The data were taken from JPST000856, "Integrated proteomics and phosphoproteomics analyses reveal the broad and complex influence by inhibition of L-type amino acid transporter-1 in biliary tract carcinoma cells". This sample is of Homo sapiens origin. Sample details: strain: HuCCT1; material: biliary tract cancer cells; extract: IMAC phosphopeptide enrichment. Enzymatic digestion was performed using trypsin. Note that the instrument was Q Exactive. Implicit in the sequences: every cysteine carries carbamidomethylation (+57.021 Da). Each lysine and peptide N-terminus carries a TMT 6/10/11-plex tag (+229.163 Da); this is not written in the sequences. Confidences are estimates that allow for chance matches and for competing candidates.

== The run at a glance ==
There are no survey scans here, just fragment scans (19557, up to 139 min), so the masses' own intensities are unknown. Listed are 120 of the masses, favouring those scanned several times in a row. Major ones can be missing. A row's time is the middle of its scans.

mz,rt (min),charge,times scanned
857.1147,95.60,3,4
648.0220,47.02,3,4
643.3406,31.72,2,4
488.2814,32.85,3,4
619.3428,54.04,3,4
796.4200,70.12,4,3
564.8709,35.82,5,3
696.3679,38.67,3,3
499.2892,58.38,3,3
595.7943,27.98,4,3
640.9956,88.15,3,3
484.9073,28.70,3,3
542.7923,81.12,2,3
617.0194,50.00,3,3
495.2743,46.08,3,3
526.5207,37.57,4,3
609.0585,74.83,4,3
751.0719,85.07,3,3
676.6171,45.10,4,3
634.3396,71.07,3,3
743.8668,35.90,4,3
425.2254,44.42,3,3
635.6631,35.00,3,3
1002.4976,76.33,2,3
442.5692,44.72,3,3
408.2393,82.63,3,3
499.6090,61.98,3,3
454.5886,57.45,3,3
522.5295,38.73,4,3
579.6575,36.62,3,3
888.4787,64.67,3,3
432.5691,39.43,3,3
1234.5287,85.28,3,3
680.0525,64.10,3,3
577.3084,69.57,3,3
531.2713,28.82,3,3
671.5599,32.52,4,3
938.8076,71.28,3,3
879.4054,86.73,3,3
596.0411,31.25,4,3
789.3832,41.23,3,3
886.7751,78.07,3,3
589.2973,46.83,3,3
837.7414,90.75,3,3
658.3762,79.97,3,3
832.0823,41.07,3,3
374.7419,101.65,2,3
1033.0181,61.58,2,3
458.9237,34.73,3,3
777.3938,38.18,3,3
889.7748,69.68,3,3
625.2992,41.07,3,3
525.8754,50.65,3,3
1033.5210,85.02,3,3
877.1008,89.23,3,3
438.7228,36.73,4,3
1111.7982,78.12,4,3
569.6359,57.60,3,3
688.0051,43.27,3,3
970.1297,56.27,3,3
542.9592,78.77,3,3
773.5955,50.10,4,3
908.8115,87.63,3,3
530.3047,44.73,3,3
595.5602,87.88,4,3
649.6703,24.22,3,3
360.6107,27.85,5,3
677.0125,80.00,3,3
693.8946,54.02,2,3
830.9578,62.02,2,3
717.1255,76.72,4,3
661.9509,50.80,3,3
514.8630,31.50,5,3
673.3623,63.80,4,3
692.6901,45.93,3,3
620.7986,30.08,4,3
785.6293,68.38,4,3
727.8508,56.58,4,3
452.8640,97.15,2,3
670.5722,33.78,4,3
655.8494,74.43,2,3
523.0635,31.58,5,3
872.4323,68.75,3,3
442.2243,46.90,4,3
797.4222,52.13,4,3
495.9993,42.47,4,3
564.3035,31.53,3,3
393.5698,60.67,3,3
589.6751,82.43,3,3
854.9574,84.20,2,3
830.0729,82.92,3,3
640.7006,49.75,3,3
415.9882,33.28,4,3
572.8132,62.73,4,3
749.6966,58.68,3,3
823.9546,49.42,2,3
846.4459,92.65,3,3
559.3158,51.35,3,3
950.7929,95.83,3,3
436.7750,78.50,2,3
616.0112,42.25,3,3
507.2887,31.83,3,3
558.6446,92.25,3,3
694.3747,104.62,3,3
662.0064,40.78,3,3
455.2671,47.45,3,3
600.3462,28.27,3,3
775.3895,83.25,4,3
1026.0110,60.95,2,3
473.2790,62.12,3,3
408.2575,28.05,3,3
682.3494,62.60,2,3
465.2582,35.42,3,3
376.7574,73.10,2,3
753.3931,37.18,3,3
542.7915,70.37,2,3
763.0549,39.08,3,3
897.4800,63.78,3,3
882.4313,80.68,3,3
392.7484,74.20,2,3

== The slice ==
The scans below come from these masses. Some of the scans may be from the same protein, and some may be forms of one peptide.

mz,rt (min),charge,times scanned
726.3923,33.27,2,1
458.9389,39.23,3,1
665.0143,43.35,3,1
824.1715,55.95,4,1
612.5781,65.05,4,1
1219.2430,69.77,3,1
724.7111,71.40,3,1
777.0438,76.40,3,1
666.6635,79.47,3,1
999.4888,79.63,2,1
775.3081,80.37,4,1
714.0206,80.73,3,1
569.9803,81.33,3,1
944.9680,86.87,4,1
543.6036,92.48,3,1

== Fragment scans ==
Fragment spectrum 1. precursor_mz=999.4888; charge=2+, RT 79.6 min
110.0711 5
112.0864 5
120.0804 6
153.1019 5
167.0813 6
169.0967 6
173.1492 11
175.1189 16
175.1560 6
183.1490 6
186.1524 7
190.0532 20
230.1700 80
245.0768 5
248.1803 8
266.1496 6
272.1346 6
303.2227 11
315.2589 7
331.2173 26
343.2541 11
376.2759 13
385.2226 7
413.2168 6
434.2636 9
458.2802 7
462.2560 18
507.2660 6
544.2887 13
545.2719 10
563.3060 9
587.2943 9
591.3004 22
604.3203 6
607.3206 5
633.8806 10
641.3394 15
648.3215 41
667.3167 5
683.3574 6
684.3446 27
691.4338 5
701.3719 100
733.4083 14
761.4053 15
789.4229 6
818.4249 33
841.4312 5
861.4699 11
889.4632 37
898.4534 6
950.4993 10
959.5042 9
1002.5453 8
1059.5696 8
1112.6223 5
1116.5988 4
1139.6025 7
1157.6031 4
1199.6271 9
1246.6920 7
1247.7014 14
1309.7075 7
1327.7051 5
Fragment assignments: 175.1189 -> y1; 507.2660 -> y4; 604.3203 -> y5; 701.3719 -> y6; 331.2173 -> b1; 462.2560 -> b2; 591.3004 -> b3; 648.3215 -> b4; 761.4053 -> b5; 818.4249 -> b6; 889.4632 -> b7; 1002.5453 -> b8; 1059.5696 -> b9; 1116.5988 -> b10; 272.1346 -> y2-NH3; 587.2943 -> y5-NH3; 684.3446 -> y6-NH3; 841.4312 -> y8-H3PO4; 898.4534 -> y9-H3PO4; 1139.6025 -> y12-H3PO4; 667.3167 -> y13-NH3²⁺; 1309.7075 -> y14-H3PO4; 1199.6271 -> b11-H3PO4; 303.2227 -> a1; 434.2636 -> a2; 563.3060 -> a3; 733.4083 -> a5; 861.4699 -> a7; 950.4993 -> p-H3PO4²⁺; 169.0967 -> int PA; 266.1496 -> int PPA; 413.2168 -> int PPAF; 112.0864 -> imm R-NH3; 120.0804 -> imm F; 230.1700 -> tag ion
Proposed sequence: TMEGIGAIGGT(ph)PPAFNR - near certain
From: Non-POU domain-containing octamer-binding protein (NONO, Q15233)

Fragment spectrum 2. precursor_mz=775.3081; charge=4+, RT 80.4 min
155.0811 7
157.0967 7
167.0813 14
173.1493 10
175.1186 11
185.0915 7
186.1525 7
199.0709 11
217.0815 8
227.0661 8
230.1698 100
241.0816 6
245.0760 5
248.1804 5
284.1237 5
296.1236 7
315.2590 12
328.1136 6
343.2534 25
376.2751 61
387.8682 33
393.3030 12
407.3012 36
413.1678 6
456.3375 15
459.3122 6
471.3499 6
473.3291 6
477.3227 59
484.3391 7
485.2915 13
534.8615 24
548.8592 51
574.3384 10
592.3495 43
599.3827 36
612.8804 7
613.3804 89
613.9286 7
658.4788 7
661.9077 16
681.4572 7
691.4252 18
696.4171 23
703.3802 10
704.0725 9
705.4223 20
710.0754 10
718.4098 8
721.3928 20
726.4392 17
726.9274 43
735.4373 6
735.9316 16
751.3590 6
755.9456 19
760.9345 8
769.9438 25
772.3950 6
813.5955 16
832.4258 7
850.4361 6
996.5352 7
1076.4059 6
Fragment assignments: no ion series assigned
Proposed sequence: unknown

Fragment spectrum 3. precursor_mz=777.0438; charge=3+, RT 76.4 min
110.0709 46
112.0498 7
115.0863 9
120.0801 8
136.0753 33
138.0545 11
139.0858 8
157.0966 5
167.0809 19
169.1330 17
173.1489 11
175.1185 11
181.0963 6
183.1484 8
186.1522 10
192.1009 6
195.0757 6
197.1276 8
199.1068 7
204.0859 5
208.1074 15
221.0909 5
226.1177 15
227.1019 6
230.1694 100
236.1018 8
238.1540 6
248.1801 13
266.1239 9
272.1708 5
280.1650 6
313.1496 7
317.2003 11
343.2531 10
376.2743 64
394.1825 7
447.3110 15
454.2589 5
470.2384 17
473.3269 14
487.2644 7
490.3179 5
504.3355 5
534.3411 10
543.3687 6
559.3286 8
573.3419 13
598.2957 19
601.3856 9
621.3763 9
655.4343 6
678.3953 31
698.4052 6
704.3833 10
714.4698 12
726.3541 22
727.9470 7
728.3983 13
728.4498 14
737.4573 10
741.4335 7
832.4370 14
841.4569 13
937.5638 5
Fragment assignments: 376.2743 -> y1; 504.3355 -> y2; 601.3856 -> y3; 343.2531 -> b1; 573.3419 -> b3; 704.3833 -> b4; 832.4370 -> b5; 136.0753 -> imm Y; 230.1694 -> tag ion
Proposed sequence: LTEMQVESSYYS(ph)PQK picked at isotope +1 - toss-up / LTEMQVESSY(ph)YSPQK picked at isotope +1 - long shot / LTEMQVESSYY(ph)SPQK picked at isotope +1 - long shot / LTEMQVES(ph)SYYSPQK picked at isotope +1 - long shot
Same sequence; the site is what is uncertain.
From: Intermembrane lipid transfer protein VPS13B (VPS13B, Q7Z7G8), if the peptide is right

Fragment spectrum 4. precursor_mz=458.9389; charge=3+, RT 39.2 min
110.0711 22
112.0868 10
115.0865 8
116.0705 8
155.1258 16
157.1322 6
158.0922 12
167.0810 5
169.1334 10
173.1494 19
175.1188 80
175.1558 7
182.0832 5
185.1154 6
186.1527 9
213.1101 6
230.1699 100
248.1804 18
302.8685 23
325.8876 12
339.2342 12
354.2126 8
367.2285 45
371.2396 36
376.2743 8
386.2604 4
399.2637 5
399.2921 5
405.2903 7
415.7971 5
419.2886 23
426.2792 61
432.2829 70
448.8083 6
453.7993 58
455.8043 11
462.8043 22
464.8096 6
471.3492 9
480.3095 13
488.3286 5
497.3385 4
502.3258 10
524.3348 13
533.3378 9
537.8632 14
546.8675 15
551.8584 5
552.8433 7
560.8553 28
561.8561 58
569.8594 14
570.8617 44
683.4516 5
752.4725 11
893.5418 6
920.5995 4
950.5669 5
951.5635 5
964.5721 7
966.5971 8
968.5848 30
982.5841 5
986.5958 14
Fragment assignments: 175.1188 -> y1; 371.2396 -> y3; 367.2285 -> b1; 480.3095 -> b2; 419.2886 -> b3²⁺; 158.0922 -> y1-NH3; 354.2126 -> y3-NH3; 399.2637 -> y5-H3PO4²⁺; 455.8043 -> y6-H3PO4²⁺; 453.7993 -> b4-H3PO4²⁺; 502.3258 -> b5-H3PO4²⁺; 551.8584 -> b6-H3PO4²⁺; 339.2342 -> a1; 426.2792 -> p-H3PO4³⁺; 110.0711 -> imm H; 112.0868 -> imm R-NH3; 230.1699 -> tag ion
Proposed sequence: HLKS(ph)PVR - very likely
From: Bromodomain adjacent to zinc finger domain protein 2A (BAZ2A, Q9UIF9)

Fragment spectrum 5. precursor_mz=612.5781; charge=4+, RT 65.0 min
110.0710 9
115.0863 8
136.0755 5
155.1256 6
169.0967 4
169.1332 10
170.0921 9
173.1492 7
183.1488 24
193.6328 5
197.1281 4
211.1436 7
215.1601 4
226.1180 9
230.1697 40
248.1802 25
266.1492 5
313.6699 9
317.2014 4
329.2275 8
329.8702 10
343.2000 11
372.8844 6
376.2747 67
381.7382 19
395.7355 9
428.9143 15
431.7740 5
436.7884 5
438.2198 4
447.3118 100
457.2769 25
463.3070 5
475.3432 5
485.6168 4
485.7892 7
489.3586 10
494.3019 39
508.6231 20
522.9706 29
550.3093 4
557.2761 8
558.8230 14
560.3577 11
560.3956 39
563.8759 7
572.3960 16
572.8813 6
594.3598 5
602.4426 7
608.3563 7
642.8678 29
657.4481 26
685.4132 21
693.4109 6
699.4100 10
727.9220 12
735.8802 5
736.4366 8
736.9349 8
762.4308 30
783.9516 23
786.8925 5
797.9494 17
Fragment assignments: 376.2747 -> y1; 447.3118 -> y2; 560.3956 -> y3; 657.4481 -> y4; 329.2275 -> y4²⁺; 436.7884 -> b3²⁺; 494.3019 -> b4²⁺; 329.8702 -> b4³⁺; 558.8230 -> b5²⁺; 372.8844 -> b5³⁺; 608.3563 -> b6²⁺; 485.7892 -> b4-NH3²⁺; 550.3093 -> b5-NH3²⁺; 642.8678 -> b7-H3PO4²⁺; 699.4100 -> b8-H3PO4²⁺; 727.9220 -> b9-H3PO4²⁺; 169.0967 -> int AP; 183.1488 -> int PL-CO; 211.1436 -> int PL; 230.1697 -> tag ion
Proposed sequence: RKEDEVS(ph)IGS(ph)APLAK - near certain
From: Intermembrane lipid transfer protein VPS13B (VPS13B, Q7Z7G8)

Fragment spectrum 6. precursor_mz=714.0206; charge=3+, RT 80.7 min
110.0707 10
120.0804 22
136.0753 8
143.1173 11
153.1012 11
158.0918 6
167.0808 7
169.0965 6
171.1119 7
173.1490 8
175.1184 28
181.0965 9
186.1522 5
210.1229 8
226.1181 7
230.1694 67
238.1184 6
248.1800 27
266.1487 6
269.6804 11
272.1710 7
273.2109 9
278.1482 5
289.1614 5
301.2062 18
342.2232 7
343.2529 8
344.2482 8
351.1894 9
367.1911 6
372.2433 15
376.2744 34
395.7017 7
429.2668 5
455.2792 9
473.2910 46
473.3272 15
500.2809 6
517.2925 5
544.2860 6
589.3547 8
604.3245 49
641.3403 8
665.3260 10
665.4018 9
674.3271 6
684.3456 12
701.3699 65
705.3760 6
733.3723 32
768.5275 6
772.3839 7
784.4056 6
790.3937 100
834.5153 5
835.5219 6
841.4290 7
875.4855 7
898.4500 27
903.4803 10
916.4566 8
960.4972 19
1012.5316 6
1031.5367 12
Against scan 1, this peptide measures about 142.08 Da heavier. Recurring here: scan 1's y1 and y6. Moved by the same mass: that scan's b1 to 473.2910 (b3 here), b2 to 604.3245 (b4 here), b3 to 733.3723 (b5 here), b4 to 790.3937 (b6 here), b5 to 903.4803 (b7 here).
Fragment assignments: 175.1184 -> y1; 289.1614 -> y2; 701.3699 -> y6; 351.1894 -> y6²⁺; 301.2062 -> b1; 372.2433 -> b2; 473.2910 -> b3; 604.3245 -> b4; 733.3723 -> b5; 790.3937 -> b6; 903.4803 -> b7; 960.4972 -> b8; 1031.5367 -> b9; 158.0918 -> y1-NH3; 684.3456 -> y6-NH3; 784.4056 -> y7-H3PO4; 841.4290 -> y8-H3PO4; 898.4500 -> y9-H3PO4; 455.2792 -> b3-H2O; 772.3839 -> b6-H2O; 273.2109 -> a1; 344.2482 -> a2; 705.3760 -> a5; 875.4855 -> a7; 143.1173 -> int GI-CO; 169.0965 -> int PA; 171.1119 -> int GI; 266.1487 -> int PPA; 120.0804 -> imm F; 230.1694 -> tag ion
Proposed sequence: AATMEGIGAIGGT(ph)PPAFNR - near certain
From: Non-POU domain-containing octamer-binding protein (NONO, Q15233)

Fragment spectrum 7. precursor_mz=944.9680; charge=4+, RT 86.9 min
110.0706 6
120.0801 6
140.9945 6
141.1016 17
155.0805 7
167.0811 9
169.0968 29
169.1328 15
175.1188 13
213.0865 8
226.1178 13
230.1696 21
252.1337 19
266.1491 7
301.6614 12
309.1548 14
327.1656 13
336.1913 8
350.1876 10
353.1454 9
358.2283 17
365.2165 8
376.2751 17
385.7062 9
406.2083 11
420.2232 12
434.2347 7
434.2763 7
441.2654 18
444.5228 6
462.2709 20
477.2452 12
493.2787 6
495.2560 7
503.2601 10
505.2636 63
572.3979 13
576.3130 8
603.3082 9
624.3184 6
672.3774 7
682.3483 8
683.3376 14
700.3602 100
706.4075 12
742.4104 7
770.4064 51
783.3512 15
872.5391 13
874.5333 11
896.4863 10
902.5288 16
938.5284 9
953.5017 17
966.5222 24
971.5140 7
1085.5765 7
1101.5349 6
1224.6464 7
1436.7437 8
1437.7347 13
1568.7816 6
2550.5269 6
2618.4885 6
Fragment assignments: 175.1188 -> y1; 603.3082 -> y5; 700.3602 -> y6; 358.2283 -> b2; 505.2636 -> b3; 770.4064 -> b6; 966.5222 -> b8; 682.3483 -> y6-H2O; 683.3376 -> y6-NH3; 896.4863 -> y8-H3PO4; 953.5017 -> y9-H3PO4; 1224.6464 -> y12-H3PO4; 1436.7437 -> y14-H3PO4; 441.2654 -> b3-CH4SO; 706.4075 -> b6-CH4SO; 902.5288 -> b8-CH4SO; 742.4104 -> a6; 938.5284 -> a8; 226.1178 -> int PAG; 252.1337 -> int PPG; 266.1491 -> int PPA; 327.1656 -> int PAGT; 365.2165 -> int PAPV; 420.2232 -> int PAPPG; 462.2709 -> int PPAPV; 495.2560 -> int PAGTPA; 230.1696 -> tag ion; 1437.7347 -> y14-H3PO4 isotope
Proposed sequence: GAM(ox)PPAPVPAGTPAPPGPATMMPDGTLGLT(ph)PPTTER - likely / GAM(ox)PPAPVPAGTPAPPGPATMMPDGT(ph)LGLTPPTTER - long shot / GAM(ox)PPAPVPAGT(ph)PAPPGPATMMPDGTLGLTPPTTER - long shot
Same sequence; the site is what is uncertain.
From: Non-POU domain-containing octamer-binding protein (NONO, Q15233)

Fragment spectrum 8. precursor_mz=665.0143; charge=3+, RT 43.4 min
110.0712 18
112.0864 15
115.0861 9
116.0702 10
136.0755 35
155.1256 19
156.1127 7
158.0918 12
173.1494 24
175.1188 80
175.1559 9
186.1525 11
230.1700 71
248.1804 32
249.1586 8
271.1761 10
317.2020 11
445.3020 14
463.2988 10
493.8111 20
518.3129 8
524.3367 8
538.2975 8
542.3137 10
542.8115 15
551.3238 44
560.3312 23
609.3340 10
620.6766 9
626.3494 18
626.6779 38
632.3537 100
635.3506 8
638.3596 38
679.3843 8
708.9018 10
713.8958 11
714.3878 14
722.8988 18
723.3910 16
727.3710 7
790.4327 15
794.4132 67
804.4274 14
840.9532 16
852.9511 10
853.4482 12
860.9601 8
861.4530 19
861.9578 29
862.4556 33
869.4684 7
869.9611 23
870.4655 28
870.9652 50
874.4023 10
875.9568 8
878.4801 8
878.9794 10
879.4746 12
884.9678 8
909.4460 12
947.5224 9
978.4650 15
Fragment assignments: 175.1188 -> y1; 538.2975 -> y4; 609.3340 -> y5; 794.4132 -> y7; 909.4460 -> y8; 317.2020 -> b1; 560.3312 -> b3; 158.0918 -> y1-NH3; 271.1761 -> y2-NH3; 978.4650 -> y9-H3PO4; 493.8111 -> b5-H3PO4²⁺; 551.3238 -> b6-H3PO4²⁺; 679.3843 -> b9-H3PO4²⁺; 722.8988 -> b10-H3PO4²⁺; 804.4274 -> b11-H3PO4²⁺; 632.3537 -> p-H3PO4³⁺; 112.0864 -> imm R-NH3; 136.0755 -> imm Y; 230.1700 -> tag ion
Proposed sequence: SSRKS(ph)DANASYLR - very likely / SS(ph)RKSDANASYLR - long shot
Same sequence; the site is what is uncertain.
From: Isoform 3 of Ankyrin-3 (ANK3, Q12955-5)

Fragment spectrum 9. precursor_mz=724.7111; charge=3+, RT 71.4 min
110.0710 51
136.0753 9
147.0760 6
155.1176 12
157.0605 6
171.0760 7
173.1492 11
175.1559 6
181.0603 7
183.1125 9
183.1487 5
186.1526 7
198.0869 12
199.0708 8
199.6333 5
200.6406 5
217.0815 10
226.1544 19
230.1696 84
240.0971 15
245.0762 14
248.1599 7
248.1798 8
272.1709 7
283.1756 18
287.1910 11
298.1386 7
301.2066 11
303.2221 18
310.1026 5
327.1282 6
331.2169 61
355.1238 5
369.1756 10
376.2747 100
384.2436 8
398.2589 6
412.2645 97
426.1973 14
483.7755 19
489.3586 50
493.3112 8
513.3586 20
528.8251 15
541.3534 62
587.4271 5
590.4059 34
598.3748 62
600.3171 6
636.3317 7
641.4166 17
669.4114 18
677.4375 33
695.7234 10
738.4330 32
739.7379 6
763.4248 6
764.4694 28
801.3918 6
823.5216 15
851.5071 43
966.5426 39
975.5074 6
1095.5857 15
Fragment assignments: 376.2747 -> y1; 489.3586 -> y2; 590.4059 -> y3; 677.4375 -> y4; 764.4694 -> y5; 851.5071 -> y6; 331.2169 -> b1; 541.3534 -> b3; 598.3748 -> b4; 669.4114 -> b5; 287.1910 -> y3-NH3²⁺; 738.4330 -> b6-H3PO4; 966.5426 -> b8-H3PO4; 1095.5857 -> b9-H3PO4; 303.2221 -> a1; 513.3586 -> a3; 641.4166 -> a5; 217.0815 -> int DE-CO; 245.0762 -> int DE; 230.1696 -> tag ion
Proposed sequence: TPLGAS(ph)LDEQSSSTLK - near certain
From: Protein ITPRID2 (ITPRID2, P28290)

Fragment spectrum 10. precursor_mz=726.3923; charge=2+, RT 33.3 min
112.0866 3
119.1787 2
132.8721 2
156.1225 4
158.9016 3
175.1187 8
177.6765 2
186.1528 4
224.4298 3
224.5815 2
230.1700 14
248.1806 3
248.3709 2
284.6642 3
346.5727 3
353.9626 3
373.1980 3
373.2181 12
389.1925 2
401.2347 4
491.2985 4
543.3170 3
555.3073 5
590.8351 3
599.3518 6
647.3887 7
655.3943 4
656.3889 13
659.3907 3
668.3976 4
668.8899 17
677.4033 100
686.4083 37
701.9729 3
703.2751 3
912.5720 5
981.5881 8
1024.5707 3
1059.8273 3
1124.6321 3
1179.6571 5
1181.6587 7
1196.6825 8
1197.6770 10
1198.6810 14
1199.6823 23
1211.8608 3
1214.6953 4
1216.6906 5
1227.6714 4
Fragment assignments: 175.1187 -> y1; 373.2181 -> y3; 401.2347 -> b3; 555.3073 -> b5; 912.5720 -> b6; 981.5881 -> b7-H3PO4; 491.2985 -> b7-H3PO4²⁺; 677.4033 -> p-H3PO4²⁺; 112.0866 -> imm R-NH3; 230.1700 -> tag ion
Proposed sequence: GGGPGKS(ph)PTR - near certain
From: Mitotic-spindle organizing protein 2B (MZT2B, Q6NZ67)

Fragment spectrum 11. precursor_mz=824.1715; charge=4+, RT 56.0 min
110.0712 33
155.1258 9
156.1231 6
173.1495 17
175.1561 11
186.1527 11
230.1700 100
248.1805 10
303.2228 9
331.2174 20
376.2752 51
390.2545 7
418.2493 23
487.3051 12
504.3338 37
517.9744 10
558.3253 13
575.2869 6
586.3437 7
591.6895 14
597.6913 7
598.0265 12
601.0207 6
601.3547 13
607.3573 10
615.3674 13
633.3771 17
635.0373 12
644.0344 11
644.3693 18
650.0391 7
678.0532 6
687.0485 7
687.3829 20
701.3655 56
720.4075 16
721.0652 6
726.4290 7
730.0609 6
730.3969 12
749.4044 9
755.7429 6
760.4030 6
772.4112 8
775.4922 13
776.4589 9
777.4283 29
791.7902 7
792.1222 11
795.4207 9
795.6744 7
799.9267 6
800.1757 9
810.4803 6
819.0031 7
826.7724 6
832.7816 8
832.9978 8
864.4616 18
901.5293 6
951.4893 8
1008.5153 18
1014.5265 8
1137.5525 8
Fragment assignments: 376.2752 -> y1; 504.3338 -> y2; 633.3771 -> y3; 720.4075 -> y4; 777.4283 -> y5; 864.4616 -> y6; 951.4893 -> y7; 1008.5153 -> y8; 1137.5525 -> y9; 331.2174 -> b1; 418.2493 -> b2; 586.3437 -> b4; 701.3655 -> b5; 558.3253 -> b7²⁺; 615.3674 -> y3-H2O; 760.4030 -> y5-NH3; 303.2228 -> a1; 390.2545 -> a2; 487.3051 -> a3; 110.0712 -> imm H; 230.1700 -> tag ion
Proposed sequence: TSPADGKPRLS(ph)LHEEEGSSGSEQK - near certain
From: Isoform 3 of Ankyrin-3 (ANK3, Q12955-5) (or a close relative)

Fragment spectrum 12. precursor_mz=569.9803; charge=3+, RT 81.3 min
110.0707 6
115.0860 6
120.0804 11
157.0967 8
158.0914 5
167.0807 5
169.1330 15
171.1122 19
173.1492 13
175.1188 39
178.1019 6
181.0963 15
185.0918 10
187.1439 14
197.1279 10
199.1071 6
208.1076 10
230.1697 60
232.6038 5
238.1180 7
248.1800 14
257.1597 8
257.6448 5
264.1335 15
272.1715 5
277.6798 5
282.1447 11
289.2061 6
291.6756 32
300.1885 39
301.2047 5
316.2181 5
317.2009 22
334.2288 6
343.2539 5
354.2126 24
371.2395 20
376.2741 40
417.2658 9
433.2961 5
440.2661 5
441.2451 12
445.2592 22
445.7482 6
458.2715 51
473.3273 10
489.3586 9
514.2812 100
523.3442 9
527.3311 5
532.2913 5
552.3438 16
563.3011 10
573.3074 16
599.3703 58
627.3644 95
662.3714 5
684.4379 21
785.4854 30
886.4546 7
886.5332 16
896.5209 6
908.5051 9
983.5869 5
Fragment assignments: 175.1188 -> y1; 371.2395 -> y3; 458.2715 -> y4; 684.4379 -> y6; 785.4854 -> y7; 886.5332 -> y8; 983.5869 -> y9; 317.2009 -> b1; 445.2592 -> b2; 158.0914 -> y1-NH3; 257.1597 -> y2-NH3; 354.2126 -> y3-NH3; 441.2451 -> y4-NH3; 514.2812 -> b3-H3PO4; 627.3644 -> b4-H3PO4; 289.2061 -> a1; 417.2658 -> a2; 157.0967 -> int SP-CO; 167.0807 -> int SP-H2O; 169.1330 -> int PV-CO; 171.1122 -> int PT-CO; 181.0963 -> int PT-H2O; 185.0918 -> int SP; 197.1279 -> int PV; 199.1071 -> int PT; 230.1697 -> tag ion
Proposed sequence: SQS(ph)LPTTLLSPVR - near certain
From: Protein ITPRID2 (ITPRID2, P28290)

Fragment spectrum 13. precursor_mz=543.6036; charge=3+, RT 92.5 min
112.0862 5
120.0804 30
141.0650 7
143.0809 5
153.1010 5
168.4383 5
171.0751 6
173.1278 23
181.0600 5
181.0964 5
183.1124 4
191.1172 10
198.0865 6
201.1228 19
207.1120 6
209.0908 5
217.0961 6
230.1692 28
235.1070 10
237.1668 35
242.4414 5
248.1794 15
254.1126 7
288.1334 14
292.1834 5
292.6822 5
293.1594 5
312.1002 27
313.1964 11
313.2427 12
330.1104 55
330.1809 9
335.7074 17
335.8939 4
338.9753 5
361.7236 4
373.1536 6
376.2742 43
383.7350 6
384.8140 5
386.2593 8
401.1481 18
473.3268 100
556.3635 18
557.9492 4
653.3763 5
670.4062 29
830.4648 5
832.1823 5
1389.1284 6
Fragment assignments: no ion series assigned
Proposed sequence: no peptide assigned

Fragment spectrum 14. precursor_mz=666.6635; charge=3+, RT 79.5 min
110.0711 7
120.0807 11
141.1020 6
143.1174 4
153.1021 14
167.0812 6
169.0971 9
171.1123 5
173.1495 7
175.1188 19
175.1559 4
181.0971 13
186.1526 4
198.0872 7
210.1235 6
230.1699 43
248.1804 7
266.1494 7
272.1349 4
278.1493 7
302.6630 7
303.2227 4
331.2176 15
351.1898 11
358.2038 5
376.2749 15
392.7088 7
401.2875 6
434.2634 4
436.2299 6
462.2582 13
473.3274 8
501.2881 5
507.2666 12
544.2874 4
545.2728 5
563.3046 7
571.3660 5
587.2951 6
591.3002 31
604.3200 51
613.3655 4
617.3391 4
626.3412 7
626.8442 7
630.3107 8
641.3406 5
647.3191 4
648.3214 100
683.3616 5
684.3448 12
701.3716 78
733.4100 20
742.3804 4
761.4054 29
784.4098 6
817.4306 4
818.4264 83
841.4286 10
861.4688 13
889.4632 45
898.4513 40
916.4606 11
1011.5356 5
Same neutral mass as scan 1, at another charge and at about the same time. Shared peaks include scan 1's b4, b5, b6, b7, y1, y4, y5 and y6.
Fragment assignments: 175.1188 -> y1; 436.2299 -> y3; 507.2666 -> y4; 604.3200 -> y5; 302.6630 -> y5²⁺; 701.3716 -> y6; 351.1898 -> y6²⁺; 331.2176 -> b1; 462.2582 -> b2; 591.3002 -> b3; 648.3214 -> b4; 761.4054 -> b5; 818.4264 -> b6; 889.4632 -> b7; 272.1349 -> y2-NH3; 587.2951 -> y5-NH3; 684.3448 -> y6-NH3; 784.4098 -> y7-H3PO4; 392.7088 -> y7-H3PO4²⁺; 841.4286 -> y8-H3PO4; 898.4513 -> y9-H3PO4; 1011.5356 -> y10-H3PO4; 626.8442 -> y13-H3PO4²⁺; 630.3107 -> b4-H2O; 303.2227 -> a1; 434.2634 -> a2; 563.3046 -> a3; 733.4100 -> a5; 861.4688 -> a7; 141.1020 -> int PA-CO; 143.1174 -> int GI-CO; 169.0971 -> int PA; 171.1123 -> int GI; 266.1494 -> int PPA; 120.0807 -> imm F; 230.1699 -> tag ion
Proposed sequence: TMEGIGAIGGT(ph)PPAFNR - near certain
From: Non-POU domain-containing octamer-binding protein (NONO, Q15233)

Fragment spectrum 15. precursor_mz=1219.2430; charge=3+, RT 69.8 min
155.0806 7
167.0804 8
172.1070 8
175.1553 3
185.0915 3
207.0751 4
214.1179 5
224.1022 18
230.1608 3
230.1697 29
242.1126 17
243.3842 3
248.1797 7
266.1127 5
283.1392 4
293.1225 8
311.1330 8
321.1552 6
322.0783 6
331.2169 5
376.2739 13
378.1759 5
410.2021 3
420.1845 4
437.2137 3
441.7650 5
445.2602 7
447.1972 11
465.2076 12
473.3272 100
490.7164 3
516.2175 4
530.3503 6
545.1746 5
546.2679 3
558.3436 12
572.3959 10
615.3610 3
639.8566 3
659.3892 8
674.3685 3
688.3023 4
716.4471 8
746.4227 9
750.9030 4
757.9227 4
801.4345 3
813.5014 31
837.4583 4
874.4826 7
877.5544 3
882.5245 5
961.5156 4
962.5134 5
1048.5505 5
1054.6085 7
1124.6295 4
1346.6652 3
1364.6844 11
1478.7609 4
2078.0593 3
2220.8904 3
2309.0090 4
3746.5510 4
Fragment assignments: 376.2739 -> y1; 473.3272 -> y2; 572.3959 -> y3; 716.4471 -> y5; 813.5014 -> y6; 1054.6085 -> y9; 331.2169 -> b1; 445.2602 -> b2; 558.3436 -> b3; 659.3892 -> b4; 746.4227 -> b5; 874.4826 -> b6; 961.5156 -> b7; 1048.5505 -> b8; 1364.6844 -> b11; 882.5245 -> y7-H2O; 441.7650 -> y7-H2O²⁺; 1346.6652 -> b11-H2O; 530.3503 -> a3; 155.0806 -> int PG; 167.0804 -> int SP-H2O; 185.0915 -> int SP; 224.1022 -> int PGS-H2O; 242.1126 -> int PGS; 322.0783 -> int PGS(ph); 230.1697 -> tag ion
Proposed sequence: TNLTSQSSTTNLPGS(ph)PGSPGSPGS(ph)PGSPGSVPK - long shot / TNLTSQSSTTNLPGSPGSPGS(ph)PGS(ph)PGSPGSVPK - long shot / TNLTSQSSTTNLPGSPGS(ph)PGSPGS(ph)PGSPGSVPK - long shot / TNLTSQSSTTNLPGS(ph)PGSPGS(ph)PGSPGSPGSVPK - long shot
Same sequence; the site is what is uncertain.
From: Serine/threonine-protein phosphatase 4 regulatory subunit 3A (PPP4R3A, Q6IN85), if the peptide is right

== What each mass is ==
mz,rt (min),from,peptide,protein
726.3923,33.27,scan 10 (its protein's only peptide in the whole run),GGGPGKS(ph)PTR,MZT2B (rests on one peptide)
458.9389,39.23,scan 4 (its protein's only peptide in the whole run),HLKS(ph)PVR,BAZ2A (rests on one peptide)
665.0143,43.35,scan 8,SSRKS(ph)DANASYLR (site uncertain),ANK3
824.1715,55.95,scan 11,TSPADGKPRLS(ph)LHEEEGSSGSEQK,ANK3 (or a close relative)
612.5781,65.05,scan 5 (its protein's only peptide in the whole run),RKEDEVS(ph)IGS(ph)APLAK,VPS13B (rests on one peptide)
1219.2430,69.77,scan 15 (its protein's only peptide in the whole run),TNLTSQSSTTNLPGS(ph)PGSPGSPGS(ph)PGSPGSVPK (only a guess),"PPP4R3A, if the peptide is right (rests on one peptide)"
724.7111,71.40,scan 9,TPLGAS(ph)LDEQSSSTLK,ITPRID2
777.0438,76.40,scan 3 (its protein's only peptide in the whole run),LTEMQVESSYYS(ph)PQK picked at isotope +1 (only a guess),"VPS13B, if the peptide is right (rests on one peptide)"
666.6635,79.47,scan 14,TMEGIGAIGGT(ph)PPAFNR,NONO
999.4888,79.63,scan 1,TMEGIGAIGGT(ph)PPAFNR,NONO
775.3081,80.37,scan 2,unknown,-
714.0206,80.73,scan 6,AATMEGIGAIGGT(ph)PPAFNR,NONO
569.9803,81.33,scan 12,SQS(ph)LPTTLLSPVR,ITPRID2
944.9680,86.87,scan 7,GAM(ox)PPAPVPAGTPAPPGPATMMPDGTLGLT(ph)PPTTER (site uncertain),NONO
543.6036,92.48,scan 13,unknown,-

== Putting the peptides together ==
- Scans 1, 6, 7 and 14: 3 peptides of Non-POU domain-containing octamer-binding protein (NONO, Q15233). These scans cover residues 399-434 and 438-456 of its 471 residues.
- Scans 8 and 11: 2 peptides of Isoform 3 of Ankyrin-3 (ANK3, Q12955-5). These scans cover residues 29-41 and 1816-1839 of its 1861 residues. 1 of the peptides could also come from a close relative.
- Scans 9 and 12: 2 peptides of Protein ITPRID2 (ITPRID2, P28290). These scans cover residues 87-102 and 737-749 of its 1259 residues.